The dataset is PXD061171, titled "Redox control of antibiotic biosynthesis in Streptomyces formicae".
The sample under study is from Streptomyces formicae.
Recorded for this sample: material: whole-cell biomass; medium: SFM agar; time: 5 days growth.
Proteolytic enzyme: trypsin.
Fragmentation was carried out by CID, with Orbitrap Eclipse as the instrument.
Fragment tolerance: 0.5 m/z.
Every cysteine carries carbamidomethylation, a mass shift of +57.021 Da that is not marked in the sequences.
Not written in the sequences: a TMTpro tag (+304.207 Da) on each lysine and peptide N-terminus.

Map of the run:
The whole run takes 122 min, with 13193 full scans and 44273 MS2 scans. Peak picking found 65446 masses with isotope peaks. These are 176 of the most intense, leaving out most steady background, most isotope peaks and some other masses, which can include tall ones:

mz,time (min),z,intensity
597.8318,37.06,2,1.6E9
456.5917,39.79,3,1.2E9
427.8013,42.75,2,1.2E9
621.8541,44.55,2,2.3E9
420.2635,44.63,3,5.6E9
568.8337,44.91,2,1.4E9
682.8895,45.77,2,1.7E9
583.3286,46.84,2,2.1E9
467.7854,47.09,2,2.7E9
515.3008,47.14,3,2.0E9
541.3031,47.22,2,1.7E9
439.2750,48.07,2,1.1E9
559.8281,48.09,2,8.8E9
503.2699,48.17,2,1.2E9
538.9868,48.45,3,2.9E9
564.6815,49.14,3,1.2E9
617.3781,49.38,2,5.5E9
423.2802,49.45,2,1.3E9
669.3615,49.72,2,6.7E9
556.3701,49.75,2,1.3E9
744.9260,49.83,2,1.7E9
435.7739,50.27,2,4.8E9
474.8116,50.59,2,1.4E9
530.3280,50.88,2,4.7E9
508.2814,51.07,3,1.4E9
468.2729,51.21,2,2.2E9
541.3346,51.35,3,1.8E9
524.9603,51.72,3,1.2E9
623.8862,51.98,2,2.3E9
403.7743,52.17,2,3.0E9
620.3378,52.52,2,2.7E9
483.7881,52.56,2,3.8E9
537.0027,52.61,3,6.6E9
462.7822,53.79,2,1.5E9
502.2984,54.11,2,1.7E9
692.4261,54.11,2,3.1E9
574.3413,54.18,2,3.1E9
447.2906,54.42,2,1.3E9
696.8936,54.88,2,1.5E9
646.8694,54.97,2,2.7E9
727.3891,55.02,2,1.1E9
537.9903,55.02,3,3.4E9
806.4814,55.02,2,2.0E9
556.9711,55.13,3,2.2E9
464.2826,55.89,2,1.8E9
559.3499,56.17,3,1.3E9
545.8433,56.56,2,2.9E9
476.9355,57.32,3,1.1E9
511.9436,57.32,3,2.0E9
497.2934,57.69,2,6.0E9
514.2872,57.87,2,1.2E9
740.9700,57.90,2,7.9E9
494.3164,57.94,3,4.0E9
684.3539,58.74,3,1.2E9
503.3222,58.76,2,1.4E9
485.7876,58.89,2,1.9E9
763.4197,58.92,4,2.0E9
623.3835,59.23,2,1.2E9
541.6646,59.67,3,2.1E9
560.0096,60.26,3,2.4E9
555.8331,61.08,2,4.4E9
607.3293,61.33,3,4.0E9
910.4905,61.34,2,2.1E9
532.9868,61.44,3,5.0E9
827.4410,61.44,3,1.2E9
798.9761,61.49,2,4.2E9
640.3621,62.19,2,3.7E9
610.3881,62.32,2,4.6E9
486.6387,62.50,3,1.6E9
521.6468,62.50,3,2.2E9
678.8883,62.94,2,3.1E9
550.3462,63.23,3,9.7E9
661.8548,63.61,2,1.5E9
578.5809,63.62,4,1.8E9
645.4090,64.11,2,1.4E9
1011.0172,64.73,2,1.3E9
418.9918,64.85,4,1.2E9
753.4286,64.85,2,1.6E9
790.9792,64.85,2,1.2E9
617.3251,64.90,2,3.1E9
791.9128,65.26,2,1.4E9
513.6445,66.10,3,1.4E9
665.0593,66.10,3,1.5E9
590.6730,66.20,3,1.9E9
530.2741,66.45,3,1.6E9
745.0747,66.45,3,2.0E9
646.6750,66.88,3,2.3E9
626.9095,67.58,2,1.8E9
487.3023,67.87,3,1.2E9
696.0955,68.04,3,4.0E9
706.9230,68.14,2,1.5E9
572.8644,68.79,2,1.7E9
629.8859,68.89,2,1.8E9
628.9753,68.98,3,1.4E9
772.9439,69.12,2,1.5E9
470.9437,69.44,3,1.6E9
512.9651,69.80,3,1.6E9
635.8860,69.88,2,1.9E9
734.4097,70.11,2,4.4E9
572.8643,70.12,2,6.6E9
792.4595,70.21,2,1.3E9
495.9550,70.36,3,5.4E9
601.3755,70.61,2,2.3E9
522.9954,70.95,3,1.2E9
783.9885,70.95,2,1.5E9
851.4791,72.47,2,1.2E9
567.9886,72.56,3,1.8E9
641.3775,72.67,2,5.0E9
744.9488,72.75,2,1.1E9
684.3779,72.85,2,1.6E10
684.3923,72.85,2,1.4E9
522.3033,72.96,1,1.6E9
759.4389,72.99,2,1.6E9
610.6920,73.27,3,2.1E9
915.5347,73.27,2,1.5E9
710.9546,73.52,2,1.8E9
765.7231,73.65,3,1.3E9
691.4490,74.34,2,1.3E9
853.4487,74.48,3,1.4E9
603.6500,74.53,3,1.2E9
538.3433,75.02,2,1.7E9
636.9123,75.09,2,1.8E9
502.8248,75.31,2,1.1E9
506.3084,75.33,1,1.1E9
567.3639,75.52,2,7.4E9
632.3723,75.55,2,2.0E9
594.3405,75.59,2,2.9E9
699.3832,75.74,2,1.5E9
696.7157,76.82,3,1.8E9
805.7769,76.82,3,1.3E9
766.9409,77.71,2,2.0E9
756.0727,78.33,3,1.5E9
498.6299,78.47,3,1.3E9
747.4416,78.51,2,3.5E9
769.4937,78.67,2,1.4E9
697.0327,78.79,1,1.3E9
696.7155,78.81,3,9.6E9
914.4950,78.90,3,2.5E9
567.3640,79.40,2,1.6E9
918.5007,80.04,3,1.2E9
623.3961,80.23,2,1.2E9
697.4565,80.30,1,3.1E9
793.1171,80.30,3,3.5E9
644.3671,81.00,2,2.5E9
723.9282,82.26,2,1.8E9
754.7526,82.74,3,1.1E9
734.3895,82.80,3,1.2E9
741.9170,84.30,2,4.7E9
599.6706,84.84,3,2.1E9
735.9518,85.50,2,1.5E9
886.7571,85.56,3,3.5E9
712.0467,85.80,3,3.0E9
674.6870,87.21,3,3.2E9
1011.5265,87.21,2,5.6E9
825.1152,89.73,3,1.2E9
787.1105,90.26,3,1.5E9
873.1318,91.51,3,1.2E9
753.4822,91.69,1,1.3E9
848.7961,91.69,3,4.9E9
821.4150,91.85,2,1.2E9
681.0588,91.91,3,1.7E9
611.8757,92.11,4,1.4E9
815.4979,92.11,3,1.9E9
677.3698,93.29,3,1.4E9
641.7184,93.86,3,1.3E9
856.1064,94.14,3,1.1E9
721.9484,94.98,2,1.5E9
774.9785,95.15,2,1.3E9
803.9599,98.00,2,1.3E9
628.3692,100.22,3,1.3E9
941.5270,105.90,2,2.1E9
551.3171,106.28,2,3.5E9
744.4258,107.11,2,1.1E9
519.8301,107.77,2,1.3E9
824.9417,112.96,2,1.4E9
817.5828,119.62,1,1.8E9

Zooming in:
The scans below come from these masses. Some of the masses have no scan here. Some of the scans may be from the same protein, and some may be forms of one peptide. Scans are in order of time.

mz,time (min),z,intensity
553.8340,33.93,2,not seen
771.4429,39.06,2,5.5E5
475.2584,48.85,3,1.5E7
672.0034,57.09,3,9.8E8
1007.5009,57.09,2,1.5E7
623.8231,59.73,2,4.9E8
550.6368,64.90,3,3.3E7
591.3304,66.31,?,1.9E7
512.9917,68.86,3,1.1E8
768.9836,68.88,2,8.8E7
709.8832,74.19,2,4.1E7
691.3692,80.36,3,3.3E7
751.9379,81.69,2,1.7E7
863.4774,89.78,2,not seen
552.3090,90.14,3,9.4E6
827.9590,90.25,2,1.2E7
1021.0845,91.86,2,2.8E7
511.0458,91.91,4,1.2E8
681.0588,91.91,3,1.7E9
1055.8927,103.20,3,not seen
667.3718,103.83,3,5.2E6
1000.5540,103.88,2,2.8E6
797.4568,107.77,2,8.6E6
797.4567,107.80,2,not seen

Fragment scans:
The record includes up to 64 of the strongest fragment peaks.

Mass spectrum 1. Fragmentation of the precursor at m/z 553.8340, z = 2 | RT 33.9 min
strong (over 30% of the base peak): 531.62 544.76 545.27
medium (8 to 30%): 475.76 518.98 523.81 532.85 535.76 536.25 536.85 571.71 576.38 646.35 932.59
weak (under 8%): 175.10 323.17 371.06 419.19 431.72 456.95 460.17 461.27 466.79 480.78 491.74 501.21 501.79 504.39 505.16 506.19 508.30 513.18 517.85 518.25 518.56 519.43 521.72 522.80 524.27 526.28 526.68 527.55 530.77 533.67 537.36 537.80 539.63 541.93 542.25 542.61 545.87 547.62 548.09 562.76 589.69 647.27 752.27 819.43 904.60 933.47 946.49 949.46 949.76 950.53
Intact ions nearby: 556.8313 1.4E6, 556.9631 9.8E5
Candidates:
  RDATALR (prob. 0.85)
  RDATAIR (prob. 0.10)
Interpreted peaks (first sequence):
mz,ion
175.10,y1
461.27,b1
545.27,p-H2O++
576.38,b2
646.35,y6
819.43,b5
904.60,a6
932.59,b6
933.47,b6 iso1

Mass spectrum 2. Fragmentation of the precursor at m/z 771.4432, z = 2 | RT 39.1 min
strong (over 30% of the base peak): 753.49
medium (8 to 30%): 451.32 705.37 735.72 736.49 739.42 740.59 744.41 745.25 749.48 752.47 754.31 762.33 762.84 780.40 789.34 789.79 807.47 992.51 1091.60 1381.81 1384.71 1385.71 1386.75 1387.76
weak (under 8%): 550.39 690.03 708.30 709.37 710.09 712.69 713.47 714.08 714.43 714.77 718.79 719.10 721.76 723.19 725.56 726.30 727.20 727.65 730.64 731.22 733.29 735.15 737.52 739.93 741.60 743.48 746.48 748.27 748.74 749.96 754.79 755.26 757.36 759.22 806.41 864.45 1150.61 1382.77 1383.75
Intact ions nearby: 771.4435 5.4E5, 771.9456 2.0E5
Candidates:
  SSQEQQVK (prob. 0.99)
Interpreted peaks:
mz,ion
451.32,y1 or a2
550.39,y2
736.49,b4
737.52,b4 iso1
762.33,p-H2O++
806.41,y4
864.45,b5
992.51,b6
1091.60,b7
1150.61,y7

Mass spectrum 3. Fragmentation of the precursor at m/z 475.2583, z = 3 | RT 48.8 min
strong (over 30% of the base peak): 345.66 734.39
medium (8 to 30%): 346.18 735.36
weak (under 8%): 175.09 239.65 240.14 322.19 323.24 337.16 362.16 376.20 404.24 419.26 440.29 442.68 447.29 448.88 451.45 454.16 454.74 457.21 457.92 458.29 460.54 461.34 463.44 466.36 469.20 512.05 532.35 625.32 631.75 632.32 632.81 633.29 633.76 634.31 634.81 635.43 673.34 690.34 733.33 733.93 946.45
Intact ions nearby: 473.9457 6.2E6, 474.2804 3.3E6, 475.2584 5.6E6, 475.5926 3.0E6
Candidates:
  NLSDPDRFR (prob. 0.95)
Interpreted peaks:
mz,ion
239.65,y3++
345.66,y5++
419.26,b1
734.39,b4
735.36,b4 iso1

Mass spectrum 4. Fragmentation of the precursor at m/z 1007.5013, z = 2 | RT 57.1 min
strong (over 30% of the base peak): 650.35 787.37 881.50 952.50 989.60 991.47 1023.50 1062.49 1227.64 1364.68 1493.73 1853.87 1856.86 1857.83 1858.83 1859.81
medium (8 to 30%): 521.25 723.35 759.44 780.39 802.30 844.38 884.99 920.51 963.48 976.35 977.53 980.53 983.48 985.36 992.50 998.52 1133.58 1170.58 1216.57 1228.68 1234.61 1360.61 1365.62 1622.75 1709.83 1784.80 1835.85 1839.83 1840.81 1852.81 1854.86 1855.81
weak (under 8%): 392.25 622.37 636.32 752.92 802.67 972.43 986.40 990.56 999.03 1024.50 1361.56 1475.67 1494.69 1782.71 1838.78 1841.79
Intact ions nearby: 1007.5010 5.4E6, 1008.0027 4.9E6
Candidates:
  SEEHGFAATGSGSVFAR (prob. 0.99)
Interpreted peaks:
mz,ion
392.25,b1
521.25,b2
622.37,a3
636.32,y6
650.35,b3
723.35,y7
752.92,b13-H2O++
759.44,a4
780.39,y8
787.37,b4
844.38,b5
881.50,y9
884.99,b15++
920.51,b16++
952.50,y10
963.48,a6
991.47,b6
992.50,b6 iso1
998.52,p-H2O++
1023.50,y11
1024.50,y11 iso1
1062.49,b7
1133.58,b8
1170.58,y12
1216.57,b9-H2O
1227.64,y13
1228.68,y13 iso1
1234.61,b9
1360.61,b11-H2O
1361.56,b11-H2O iso1
1364.68,y14
1365.62,y14 iso1
1475.67,y15-H2O
1493.73,y15
1622.75,y16
1839.83,b16
1840.81,b16 iso1

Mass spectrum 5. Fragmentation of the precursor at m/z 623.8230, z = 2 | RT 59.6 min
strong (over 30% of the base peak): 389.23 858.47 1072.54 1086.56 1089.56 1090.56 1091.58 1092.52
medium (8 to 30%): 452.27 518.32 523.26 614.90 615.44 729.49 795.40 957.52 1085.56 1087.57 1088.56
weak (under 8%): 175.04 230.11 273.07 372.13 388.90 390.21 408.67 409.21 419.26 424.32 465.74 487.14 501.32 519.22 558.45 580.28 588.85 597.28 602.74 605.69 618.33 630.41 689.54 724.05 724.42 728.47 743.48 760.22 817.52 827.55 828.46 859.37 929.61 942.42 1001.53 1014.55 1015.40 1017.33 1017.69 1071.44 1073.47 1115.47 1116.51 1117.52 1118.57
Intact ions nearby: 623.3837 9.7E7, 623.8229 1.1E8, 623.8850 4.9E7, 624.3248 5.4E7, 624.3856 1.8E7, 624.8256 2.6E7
Candidates:
  FAGYDVDR (prob. 0.99)
Interpreted peaks:
mz,ion
175.04,y1
273.07,y2-NH3
389.23,y3
390.21,y3 iso1
424.32,a1
452.27,b1
487.14,y4-NH3
523.26,b2
580.28,b3
614.90,p-H2O++
724.42,y6
743.48,b4
795.40,y7
858.47,b5
859.37,b5 iso1
957.52,b6
1072.54,b7
1073.47,b7 iso1

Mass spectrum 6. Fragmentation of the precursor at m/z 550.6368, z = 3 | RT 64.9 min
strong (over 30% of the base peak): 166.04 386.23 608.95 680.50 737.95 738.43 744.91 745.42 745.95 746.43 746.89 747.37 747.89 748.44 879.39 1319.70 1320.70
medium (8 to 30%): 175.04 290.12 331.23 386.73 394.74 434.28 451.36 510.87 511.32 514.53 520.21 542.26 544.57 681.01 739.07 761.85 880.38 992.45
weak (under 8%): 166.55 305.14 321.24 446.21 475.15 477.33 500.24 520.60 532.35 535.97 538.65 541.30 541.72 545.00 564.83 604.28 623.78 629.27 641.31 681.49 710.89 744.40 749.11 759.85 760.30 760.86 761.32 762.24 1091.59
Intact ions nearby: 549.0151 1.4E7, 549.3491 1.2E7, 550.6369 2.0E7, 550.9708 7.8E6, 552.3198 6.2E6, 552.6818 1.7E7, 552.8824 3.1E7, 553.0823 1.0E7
Candidates:
  ELGCDLVLDRR (prob. 0.99)
Interpreted peaks:
mz,ion
166.04,y2++
175.04,y1
331.23,y2
386.23,y6++
434.28,b1
446.21,y3
541.30,y4-H2O
542.26,y4-NH3
604.28,b3
608.95,y10++
738.43,b10++
879.39,b5
880.38,b5 iso1
992.45,b6
1091.59,b7
1319.70,b9
1320.70,b9 iso1

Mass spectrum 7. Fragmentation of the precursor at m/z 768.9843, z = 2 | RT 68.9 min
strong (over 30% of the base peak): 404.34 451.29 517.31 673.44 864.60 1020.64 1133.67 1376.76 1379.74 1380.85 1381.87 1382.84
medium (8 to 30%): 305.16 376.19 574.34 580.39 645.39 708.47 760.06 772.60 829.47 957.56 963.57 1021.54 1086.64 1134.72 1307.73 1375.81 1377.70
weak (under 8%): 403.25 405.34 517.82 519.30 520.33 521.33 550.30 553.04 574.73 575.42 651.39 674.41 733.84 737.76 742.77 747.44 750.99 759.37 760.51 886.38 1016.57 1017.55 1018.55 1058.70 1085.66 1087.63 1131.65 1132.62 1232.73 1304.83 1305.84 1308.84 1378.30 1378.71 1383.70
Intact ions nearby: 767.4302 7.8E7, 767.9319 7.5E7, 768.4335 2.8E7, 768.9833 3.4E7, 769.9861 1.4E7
Candidates:
  VIGVVGGAEK (prob. 0.99)
Interpreted peaks:
mz,ion
376.19,a1
404.34,b1
405.34,b1 iso1
451.29,y1
517.31,b2
574.34,b3
580.39,y2
645.39,a4
651.39,y3
673.44,b4
674.41,b4 iso1
708.47,y4
747.44,y5-H2O
760.06,p-H2O++
772.60,b5
829.47,b6
864.60,y6
957.56,b8
963.57,y7
1020.64,y8
1021.54,y8 iso1
1058.70,a9
1086.64,b9
1087.63,b9 iso1
1133.67,y9
1134.72,y9 iso1

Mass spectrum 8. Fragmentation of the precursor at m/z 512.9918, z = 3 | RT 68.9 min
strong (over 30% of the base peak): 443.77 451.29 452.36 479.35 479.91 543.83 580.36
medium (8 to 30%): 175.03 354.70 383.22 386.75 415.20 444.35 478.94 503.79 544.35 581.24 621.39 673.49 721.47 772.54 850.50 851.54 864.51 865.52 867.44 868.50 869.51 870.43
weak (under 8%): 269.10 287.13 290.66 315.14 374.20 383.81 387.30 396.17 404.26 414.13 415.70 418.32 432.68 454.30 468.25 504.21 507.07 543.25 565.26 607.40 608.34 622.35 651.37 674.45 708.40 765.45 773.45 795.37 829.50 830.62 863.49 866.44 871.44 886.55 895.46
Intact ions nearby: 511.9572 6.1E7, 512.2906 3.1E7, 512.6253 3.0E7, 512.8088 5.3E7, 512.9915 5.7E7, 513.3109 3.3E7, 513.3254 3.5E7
Same neutral mass as scan 7, in a different charge state and at about the same time. Shared peaks include scan 7's b4, b5, b6, y1, y2, y3, y4 and y6.
Candidates:
  VIGVVGGAEK (prob. 0.99)
Interpreted peaks:
mz,ion
290.66,y2++
354.70,y4++
383.22,y5++
386.75,b5++
404.26,b1
415.20,b6++
432.68,y6++
443.77,b7++
451.29,y1
452.36,y1 iso1
479.35,b8++
543.83,b9++
580.36,y2
581.24,y2 iso1
651.37,y3
673.49,b4
674.45,b4 iso1
708.40,y4
765.45,y5
772.54,b5
773.45,b5 iso1
829.50,b6
830.62,b6 iso1
864.51,y6
865.52,y6 iso1
886.55,b7

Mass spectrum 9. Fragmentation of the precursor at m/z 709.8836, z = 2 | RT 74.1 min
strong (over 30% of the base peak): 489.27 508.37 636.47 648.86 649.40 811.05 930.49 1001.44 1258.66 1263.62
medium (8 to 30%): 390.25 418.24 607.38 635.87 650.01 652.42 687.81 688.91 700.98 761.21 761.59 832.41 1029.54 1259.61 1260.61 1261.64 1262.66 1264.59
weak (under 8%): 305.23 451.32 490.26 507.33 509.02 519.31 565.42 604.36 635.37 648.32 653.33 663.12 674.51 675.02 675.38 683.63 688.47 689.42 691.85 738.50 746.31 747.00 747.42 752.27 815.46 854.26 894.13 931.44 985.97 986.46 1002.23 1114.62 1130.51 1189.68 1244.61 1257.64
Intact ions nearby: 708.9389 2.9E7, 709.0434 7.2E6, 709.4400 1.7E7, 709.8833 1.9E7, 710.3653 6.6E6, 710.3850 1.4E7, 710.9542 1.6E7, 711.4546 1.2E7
Candidates:
  IFSYDVTGGR (prob. 0.99)
Interpreted peaks:
mz,ion
390.25,y4 or a1
418.24,b1
489.27,y5
490.26,y5 iso1
565.42,b2
604.36,y6
635.37,b3-NH3
652.42,b3
653.33,b3 iso1
700.98,p-H2O++
815.46,b4
930.49,b5
931.44,b5 iso1
1001.44,y9
1029.54,b6
1130.51,b7
1244.61,b9

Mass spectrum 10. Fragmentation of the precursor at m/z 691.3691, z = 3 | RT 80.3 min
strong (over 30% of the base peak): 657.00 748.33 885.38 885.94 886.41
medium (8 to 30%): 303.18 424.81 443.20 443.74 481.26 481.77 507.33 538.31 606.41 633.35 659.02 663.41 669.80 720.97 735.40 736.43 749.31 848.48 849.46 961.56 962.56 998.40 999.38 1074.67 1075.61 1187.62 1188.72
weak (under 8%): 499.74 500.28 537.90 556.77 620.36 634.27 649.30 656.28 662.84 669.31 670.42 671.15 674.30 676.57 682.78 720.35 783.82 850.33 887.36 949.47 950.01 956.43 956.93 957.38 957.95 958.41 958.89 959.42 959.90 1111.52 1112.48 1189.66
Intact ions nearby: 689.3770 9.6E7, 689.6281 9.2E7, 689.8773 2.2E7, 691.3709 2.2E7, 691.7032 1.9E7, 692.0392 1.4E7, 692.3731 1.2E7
Candidates:
  SDLDLLLLHDGSADGAR (prob. 0.99)
Interpreted peaks:
mz,ion
303.18,y3
424.81,b5++
443.20,y9++
481.26,b6++
499.74,y10++
507.33,b2
620.36,b3
633.35,y7
634.27,y7 iso1
662.84,b9++
669.80,y13++
720.35,b10++
735.40,b4
736.43,b4 iso1
748.33,y8
749.31,y8 iso1
848.48,b5
849.46,b5 iso1
885.38,y9
885.94,b14++
949.47,b16++
961.56,b6
962.56,b6 iso1
998.40,y10
1074.67,b7
1111.52,y11
1112.48,y11 iso1
1187.62,b8

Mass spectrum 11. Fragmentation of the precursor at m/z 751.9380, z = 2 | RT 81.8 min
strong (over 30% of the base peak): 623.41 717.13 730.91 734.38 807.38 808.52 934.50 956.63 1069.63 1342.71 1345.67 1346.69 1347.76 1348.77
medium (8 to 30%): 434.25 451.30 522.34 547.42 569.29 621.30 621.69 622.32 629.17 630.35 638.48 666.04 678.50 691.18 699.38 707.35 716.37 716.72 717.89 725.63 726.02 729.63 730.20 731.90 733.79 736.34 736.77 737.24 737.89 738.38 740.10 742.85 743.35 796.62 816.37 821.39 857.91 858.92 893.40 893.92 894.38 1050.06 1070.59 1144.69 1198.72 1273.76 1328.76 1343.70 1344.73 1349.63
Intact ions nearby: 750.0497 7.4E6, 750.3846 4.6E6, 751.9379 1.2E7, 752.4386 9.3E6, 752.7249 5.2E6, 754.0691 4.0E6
Candidates:
  ELCGGLPLALR (prob. 0.50)
  ELCGGLPLAIR (prob. 0.50)
Interpreted peaks (first sequence):
mz,ion
434.25,b1
547.42,b2
569.29,y5
707.35,b3
736.34,a4
742.85,p-H2O++
796.62,y8
821.39,b5
934.50,b6
956.63,y9
1069.63,y10
1070.59,y10 iso1
1144.69,b8
1328.76,b10

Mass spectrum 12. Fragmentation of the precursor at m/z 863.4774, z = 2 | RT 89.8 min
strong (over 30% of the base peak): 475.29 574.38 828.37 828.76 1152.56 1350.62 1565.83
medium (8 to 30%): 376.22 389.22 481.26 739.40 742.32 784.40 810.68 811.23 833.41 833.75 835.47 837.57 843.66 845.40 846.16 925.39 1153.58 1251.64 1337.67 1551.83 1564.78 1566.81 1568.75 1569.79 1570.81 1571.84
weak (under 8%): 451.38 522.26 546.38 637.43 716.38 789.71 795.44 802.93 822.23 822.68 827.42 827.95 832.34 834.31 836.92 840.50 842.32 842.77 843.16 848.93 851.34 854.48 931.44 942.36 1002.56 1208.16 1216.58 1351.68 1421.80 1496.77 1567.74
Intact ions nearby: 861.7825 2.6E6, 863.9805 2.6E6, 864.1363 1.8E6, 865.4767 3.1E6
Against scan 5, the neutral mass is about 479.31 Da heavier. Recurring here: scan 5's y3 and y7. Shifted by that mass: that scan's b1 to 931.44 (b6 here), b2 to 1002.56 (b7 here), b5 to 1337.67 (b10 here), b7 to 1551.83 (b12 here).
Candidates:
  AVVPLFAGYDVDR (prob. 0.99)
Interpreted peaks:
mz,ion
376.22,b1
389.22,y3
475.29,b2
546.38,a3
574.38,b3
784.40,b5
795.44,y7
854.48,p-H2O++
925.39,y8-NH3
931.44,b6
942.36,y8
1002.56,b7
1152.56,y10
1153.58,y10 iso1
1251.64,y11
1337.67,b10
1350.62,y12
1351.68,y12 iso1
1551.83,b12

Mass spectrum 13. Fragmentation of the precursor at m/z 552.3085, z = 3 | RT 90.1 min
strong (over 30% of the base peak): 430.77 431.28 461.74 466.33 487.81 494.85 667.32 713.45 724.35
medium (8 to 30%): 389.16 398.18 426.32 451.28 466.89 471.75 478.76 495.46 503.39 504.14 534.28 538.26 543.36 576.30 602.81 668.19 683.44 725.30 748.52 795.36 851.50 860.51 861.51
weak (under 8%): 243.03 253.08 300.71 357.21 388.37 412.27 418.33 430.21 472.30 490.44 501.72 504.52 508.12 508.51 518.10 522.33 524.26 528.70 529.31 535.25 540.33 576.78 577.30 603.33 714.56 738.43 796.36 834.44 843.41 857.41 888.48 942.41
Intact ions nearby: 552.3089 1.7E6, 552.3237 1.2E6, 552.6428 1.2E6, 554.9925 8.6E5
Compared with scan 12, the neutral mass is about 71.04 Da lighter. Recurring here: scan 12's y3, y7 and y8. Shifted by that mass: that scan's b3 to 503.39 (b2 here), b5 to 713.45 (b4 here), b6 to 860.51 (b5 here).
Candidates:
  VVPLFAGYDVDR (prob. 0.99)
Interpreted peaks:
mz,ion
389.16,y3
398.18,y7++
430.77,b5++
466.33,b6++
471.75,y8++
494.85,b7++
503.39,b2
576.30,b8++
667.32,y5
668.19,y5 iso1
683.44,b10++
713.45,b4
714.56,b4 iso1
724.35,y6
725.30,y6 iso1
795.36,y7
796.36,y7 iso1
860.51,b5
942.41,y8

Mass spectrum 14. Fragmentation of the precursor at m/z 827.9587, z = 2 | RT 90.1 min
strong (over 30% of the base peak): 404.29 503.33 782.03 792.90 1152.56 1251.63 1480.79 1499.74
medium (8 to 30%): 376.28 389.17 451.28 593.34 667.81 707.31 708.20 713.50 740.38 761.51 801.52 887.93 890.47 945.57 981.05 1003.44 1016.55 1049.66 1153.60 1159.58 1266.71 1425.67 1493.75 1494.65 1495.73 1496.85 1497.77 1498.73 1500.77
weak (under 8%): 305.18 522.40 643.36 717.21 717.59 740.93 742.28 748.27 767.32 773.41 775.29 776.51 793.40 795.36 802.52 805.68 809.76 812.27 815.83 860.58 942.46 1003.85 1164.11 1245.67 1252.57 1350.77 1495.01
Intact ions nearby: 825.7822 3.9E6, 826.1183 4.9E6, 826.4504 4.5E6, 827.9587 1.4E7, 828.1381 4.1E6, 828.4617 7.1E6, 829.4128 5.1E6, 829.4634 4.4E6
The same neutral mass as scan 13, in a different charge state and at about the same time. Recurring here: scan 13's b2, b4, b5, y3, y7 and y8.
Candidates:
  VVPLFAGYDVDR (prob. 0.99)
Interpreted peaks:
mz,ion
376.28,a1
389.17,y3
404.29,b1
503.33,b2
707.31,y6-NH3
713.50,b4
795.36,y7
860.58,b5
942.46,y8
1152.56,y10
1153.60,y10 iso1
1251.63,y11
1252.57,y11 iso1
1266.71,b9
1480.79,b11

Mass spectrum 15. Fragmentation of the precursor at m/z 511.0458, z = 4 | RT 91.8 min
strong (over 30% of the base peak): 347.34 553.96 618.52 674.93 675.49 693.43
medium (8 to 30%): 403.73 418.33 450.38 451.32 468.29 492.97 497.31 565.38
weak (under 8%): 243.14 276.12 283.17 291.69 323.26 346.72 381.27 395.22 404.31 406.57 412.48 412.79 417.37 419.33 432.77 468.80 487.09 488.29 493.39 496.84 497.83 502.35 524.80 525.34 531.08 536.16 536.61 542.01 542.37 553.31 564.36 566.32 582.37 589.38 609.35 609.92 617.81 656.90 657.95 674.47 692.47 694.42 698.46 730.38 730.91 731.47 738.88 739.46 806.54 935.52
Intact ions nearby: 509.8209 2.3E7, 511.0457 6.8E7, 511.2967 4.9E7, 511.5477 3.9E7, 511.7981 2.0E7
Candidates:
  LFQLELEHFEK (prob. 0.99)
Interpreted peaks:
mz,ion
347.34,b3++
403.73,b4++
418.33,b1
419.33,b1 iso1
450.38,y8+++
468.29,b5++
492.97,y9+++
497.31,y5++
524.80,b6++
553.96,y6++
565.38,b2
566.32,b2 iso1
618.52,y7++
674.93,y8++
693.43,b3
694.42,b3 iso1
738.88,y9++
806.54,b4
935.52,b5

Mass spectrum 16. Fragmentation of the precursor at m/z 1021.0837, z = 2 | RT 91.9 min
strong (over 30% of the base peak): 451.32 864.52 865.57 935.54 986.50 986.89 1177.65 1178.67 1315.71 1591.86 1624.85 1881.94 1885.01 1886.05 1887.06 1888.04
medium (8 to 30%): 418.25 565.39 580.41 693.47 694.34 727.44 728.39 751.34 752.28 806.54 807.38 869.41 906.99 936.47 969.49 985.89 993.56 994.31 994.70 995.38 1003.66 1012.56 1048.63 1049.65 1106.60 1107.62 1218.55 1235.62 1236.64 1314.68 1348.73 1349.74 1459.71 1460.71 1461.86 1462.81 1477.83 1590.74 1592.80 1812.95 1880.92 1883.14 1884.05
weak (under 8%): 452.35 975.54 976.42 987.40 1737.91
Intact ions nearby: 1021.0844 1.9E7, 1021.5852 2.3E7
Same neutral mass as scan 15, in a different charge state and at about the same time. Shared peaks include scan 15's b1, b2, b3, b4 and b5.
Candidates:
  LFQLELEHFEK (prob. 0.99)
Interpreted peaks:
mz,ion
418.25,b1
451.32,y1
452.35,y1 iso1
565.39,b2
580.41,y2
693.47,b3
727.44,y3
728.39,y3 iso1
806.54,b4
807.38,b4 iso1
864.52,y4
865.57,y4 iso1
935.54,b5
975.54,y5-H2O
993.56,y5
1048.63,b6
1106.60,y6
1107.62,y6 iso1
1177.65,b7
1218.55,y7-NH3
1235.62,y7
1314.68,b8
1348.73,y8
1459.71,y9-NH3
1460.71,y9-NH3 iso1
1590.74,b10

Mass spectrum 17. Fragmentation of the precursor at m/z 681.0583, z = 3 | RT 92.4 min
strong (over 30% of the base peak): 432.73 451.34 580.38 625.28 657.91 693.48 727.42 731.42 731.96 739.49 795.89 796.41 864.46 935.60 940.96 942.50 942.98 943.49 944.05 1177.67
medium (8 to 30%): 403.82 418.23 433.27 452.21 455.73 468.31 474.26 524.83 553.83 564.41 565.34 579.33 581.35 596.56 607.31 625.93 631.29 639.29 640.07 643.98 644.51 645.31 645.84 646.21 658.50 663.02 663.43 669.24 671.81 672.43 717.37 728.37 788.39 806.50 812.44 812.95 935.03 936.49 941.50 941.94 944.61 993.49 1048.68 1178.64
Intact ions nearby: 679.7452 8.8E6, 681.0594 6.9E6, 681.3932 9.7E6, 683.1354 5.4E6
Same neutral mass as scan 16, at another charge. Shared peaks include scan 16's b5, b6, b7, y1, y2, y3, y4 and y5.
Candidates:
  LFQLELEHFEK (prob. 0.99)
Interpreted peaks:
mz,ion
418.23,b1
432.73,y4++
451.34,y1
452.21,y1 iso1
468.31,b5++
524.83,b6++
553.83,y6++
580.38,y2
581.35,y2 iso1
657.91,b8++
693.48,b3
727.42,y3
728.37,y3 iso1
731.42,b9++
795.89,b10++
806.50,b4
812.44,y10++
864.46,y4
935.60,b5
936.49,b5 iso1
993.49,y5
1048.68,b6
1177.67,b7
1178.64,b7 iso1

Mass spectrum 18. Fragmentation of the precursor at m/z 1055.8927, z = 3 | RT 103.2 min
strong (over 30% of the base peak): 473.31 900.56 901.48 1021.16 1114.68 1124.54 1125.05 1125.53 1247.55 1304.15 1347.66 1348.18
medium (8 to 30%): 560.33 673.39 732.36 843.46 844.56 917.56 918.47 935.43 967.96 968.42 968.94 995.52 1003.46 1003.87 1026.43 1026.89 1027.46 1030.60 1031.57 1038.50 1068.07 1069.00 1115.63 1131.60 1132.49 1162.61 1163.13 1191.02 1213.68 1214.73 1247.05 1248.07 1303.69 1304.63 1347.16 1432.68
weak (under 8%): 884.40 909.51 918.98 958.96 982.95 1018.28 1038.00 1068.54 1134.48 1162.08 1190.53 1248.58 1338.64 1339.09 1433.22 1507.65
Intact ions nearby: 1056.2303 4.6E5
Candidates:
  ADAGIGQLTGGDFSDGSVVTIGGIISGLQR (prob. 0.90)
Interpreted peaks:
mz,ion
473.31,y4
560.33,y5
673.39,y6
732.36,b5
843.46,y8
884.40,b16++
900.56,y9
901.48,y9 iso1
917.56,b7
918.47,b17-H2O++
967.96,b18-H2O++
995.52,y10-H2O
1018.28,y21++
1026.89,b19++
1030.60,b8
1031.57,b8 iso1
1068.07,b20-H2O++
1114.68,y11
1115.63,y11 iso1
1124.54,b21-H2O++
1125.05,y23++
1131.60,b9
1132.49,b9 iso1
1162.08,b22++
1191.02,b23++
1213.68,y12
1214.73,y12 iso1
1247.55,b24++
1304.15,b25++
1347.66,b26++
1432.68,b28++
1507.65,b13

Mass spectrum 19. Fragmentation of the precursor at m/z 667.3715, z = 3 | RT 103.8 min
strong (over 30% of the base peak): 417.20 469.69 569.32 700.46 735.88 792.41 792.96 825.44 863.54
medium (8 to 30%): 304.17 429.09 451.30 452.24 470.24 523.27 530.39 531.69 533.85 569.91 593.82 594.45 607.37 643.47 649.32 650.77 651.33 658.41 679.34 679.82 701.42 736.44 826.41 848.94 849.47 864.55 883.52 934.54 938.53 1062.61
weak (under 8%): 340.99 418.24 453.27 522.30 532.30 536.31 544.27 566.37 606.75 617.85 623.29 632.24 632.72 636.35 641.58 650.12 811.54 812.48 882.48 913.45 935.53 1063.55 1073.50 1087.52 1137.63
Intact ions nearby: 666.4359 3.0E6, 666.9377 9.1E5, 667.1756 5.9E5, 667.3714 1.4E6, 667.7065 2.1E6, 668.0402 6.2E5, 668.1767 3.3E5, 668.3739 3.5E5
Candidates:
  LDEYIQAYGLLLER (prob. 0.99)
Interpreted peaks:
mz,ion
304.17,y2
417.20,y3
530.39,y4
531.69,y9++
533.85,b6++
569.32,b7++
643.47,y5
650.77,b8++
679.34,b9++
700.46,y6
701.42,y6 iso1
735.88,b10++
792.41,b11++ or y13++
825.44,b4
826.41,b4 iso1
848.94,b12++
863.54,y7
864.55,y7 iso1
913.45,b13++
934.54,y8
935.53,y8 iso1
938.53,b5
1062.61,y9
1063.55,y9 iso1
1137.63,b7

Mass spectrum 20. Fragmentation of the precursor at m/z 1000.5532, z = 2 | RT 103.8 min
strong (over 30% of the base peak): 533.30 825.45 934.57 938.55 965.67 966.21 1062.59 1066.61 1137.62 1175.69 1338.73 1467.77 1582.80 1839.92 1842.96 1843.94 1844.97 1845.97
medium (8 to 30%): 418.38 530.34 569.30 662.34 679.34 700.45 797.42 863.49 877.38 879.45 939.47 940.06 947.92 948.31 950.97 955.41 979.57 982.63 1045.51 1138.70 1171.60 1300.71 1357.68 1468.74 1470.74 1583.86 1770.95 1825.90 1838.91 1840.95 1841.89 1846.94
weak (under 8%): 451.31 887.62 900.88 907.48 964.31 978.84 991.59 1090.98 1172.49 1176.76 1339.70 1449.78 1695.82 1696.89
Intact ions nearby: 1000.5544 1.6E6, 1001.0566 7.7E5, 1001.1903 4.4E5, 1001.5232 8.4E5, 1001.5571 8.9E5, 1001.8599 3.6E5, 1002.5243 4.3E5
The same neutral mass as scan 19, in a different charge state and at about the same time. Recurring here: scan 19's b4, b5, b7, y4, y6, y7, y8 and y9.
Candidates:
  LDEYIQAYGLLLER (prob. 0.99)
Interpreted peaks:
mz,ion
418.38,b1
530.34,y4
533.30,b2
662.34,b3
700.45,y6
797.42,a4
825.45,b4
863.49,y7
934.57,y8
938.55,b5
939.47,b5 iso1
991.59,p-H2O++
1045.51,y9-NH3
1062.59,y9
1066.61,b6
1137.62,b7
1138.70,b7 iso1
1175.69,y10
1176.76,y10 iso1
1300.71,b8
1338.73,y11
1357.68,b9
1449.78,y12-H2O
1467.77,y12
1468.74,y12 iso1
1470.74,b10
1582.80,y13
1825.90,b13

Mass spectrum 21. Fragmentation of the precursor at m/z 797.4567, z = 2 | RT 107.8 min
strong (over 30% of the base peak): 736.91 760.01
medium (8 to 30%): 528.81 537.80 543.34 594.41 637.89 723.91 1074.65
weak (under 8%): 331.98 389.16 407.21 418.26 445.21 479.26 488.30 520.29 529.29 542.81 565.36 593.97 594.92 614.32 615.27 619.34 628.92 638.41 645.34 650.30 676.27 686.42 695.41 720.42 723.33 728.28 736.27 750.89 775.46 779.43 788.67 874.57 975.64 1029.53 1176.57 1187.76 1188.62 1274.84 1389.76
Candidates:
  IFPIVTVISDEG (prob. 0.90)
Interpreted peaks:
mz,ion
407.21,y4
418.26,b1
520.29,y5
565.36,b2
775.46,b4
788.67,p-H2O++
874.57,b5
975.64,b6
1074.65,b7
1176.57,y11
1187.76,b8
1188.62,b8 iso1
1274.84,b9

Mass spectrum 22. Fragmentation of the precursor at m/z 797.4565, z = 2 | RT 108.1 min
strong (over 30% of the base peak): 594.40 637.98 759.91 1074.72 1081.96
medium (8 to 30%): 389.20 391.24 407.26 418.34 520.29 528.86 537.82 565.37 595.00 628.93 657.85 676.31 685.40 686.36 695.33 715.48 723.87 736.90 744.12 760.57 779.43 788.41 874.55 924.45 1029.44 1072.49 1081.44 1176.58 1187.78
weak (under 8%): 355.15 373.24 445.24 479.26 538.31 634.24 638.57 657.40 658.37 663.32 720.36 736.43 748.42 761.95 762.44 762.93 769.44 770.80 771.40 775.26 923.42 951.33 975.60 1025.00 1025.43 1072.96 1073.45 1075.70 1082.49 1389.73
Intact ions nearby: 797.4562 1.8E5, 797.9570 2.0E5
The same precursor as scan 21 and at about the same time. Shared peaks include scan 21's b2, b5, b6, b7, b8, y4, y5 and y11.
Candidates:
  IFPIVTVISDEG (prob. 0.99)
Interpreted peaks:
mz,ion
389.20,y4-H2O
407.26,y4
418.34,b1
520.29,y5
565.37,b2
720.36,y7
788.41,p-H2O++
874.55,b5
975.60,b6
1029.44,y10
1074.72,b7
1075.70,b7 iso1
1176.58,y11
1187.78,b8
1389.73,b10

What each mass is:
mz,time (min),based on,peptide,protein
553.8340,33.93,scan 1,RDATALR,glnD
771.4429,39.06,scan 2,SSQEQQVK,AAA+ ATPase domain-containing protein (A0A291QFB1)
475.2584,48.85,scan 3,NLSDPDRFR,DNA polymerase III subunit alpha (A0A291Q5I5)
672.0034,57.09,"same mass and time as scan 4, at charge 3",SEEHGFAATGSGSVFAR,prcB
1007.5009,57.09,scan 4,SEEHGFAATGSGSVFAR,prcB
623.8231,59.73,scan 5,FAGYDVDR,prcB
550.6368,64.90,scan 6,ELGCDLVLDRR,Putative oxidoreductase (A0A291Q2T8)
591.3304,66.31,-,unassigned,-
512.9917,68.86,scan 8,VIGVVGGAEK,Putative oxidoreductase (A0A291Q2T8)
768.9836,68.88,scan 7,VIGVVGGAEK,Putative oxidoreductase (A0A291Q2T8)
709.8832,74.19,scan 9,IFSYDVTGGR,prcB
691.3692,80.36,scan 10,SDLDLLLLHDGSADGAR,glnD
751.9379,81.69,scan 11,ELCGGLPLALR (I or L uncertain),AAA+ ATPase domain-containing protein (A0A291QFB1)
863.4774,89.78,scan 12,AVVPLFAGYDVDR,prcB
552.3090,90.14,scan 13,VVPLFAGYDVDR,prcB
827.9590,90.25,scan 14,VVPLFAGYDVDR,prcB
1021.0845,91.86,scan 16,LFQLELEHFEK,prcB
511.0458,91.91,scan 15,LFQLELEHFEK,prcB
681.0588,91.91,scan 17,LFQLELEHFEK,prcB
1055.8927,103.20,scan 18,ADAGIGQLTGGDFSDGSVVTIGGIISGLQR,DNA polymerase III subunit alpha (A0A291Q5I5)
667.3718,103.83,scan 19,LDEYIQAYGLLLER,AAA+ ATPase domain-containing protein (A0A291QFB1)
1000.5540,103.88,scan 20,LDEYIQAYGLLLER,AAA+ ATPase domain-containing protein (A0A291QFB1)
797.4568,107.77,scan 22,IFPIVTVISDEG,prcB
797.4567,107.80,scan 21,IFPIVTVISDEG,prcB

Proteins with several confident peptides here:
- Scans 1 and 10: 2 peptides of Bifunctional uridylyltransferase/uridylyl-removing enzyme (glnD, A0A291QGY9). These scans cover residues 80-96 and 204-210 of its 827 residues.
- Scans 2, 11, 19 and 20: 3 peptides of AAA+ ATPase domain-containing protein (KY5_5107c, A0A291QFB1). These scans cover residues 345-352, 448-458 and 1054-1067 of its 1100 residues.
- Scans 3 and 18: 2 peptides of DNA polymerase III subunit alpha (KY5_2042c, A0A291Q5I5). These scans cover residues 245-253 and 1003-1032 of its 1180 residues.
- Scans 4, 5, 9, 12, 13, 14, 15, 16, 17, 21 and 22: 7 peptides of Proteasome subunit beta (prcB, A0A291Q4S4). These scans cover residues 88-98, 129-141, 146-172 and 215-226 of its 258 residues.
- Scans 6, 7 and 8: 2 peptides of Putative oxidoreductase (KY5_0788c, A0A291Q2T8). These scans cover residues 160-169 and 175-185 of its 322 residues.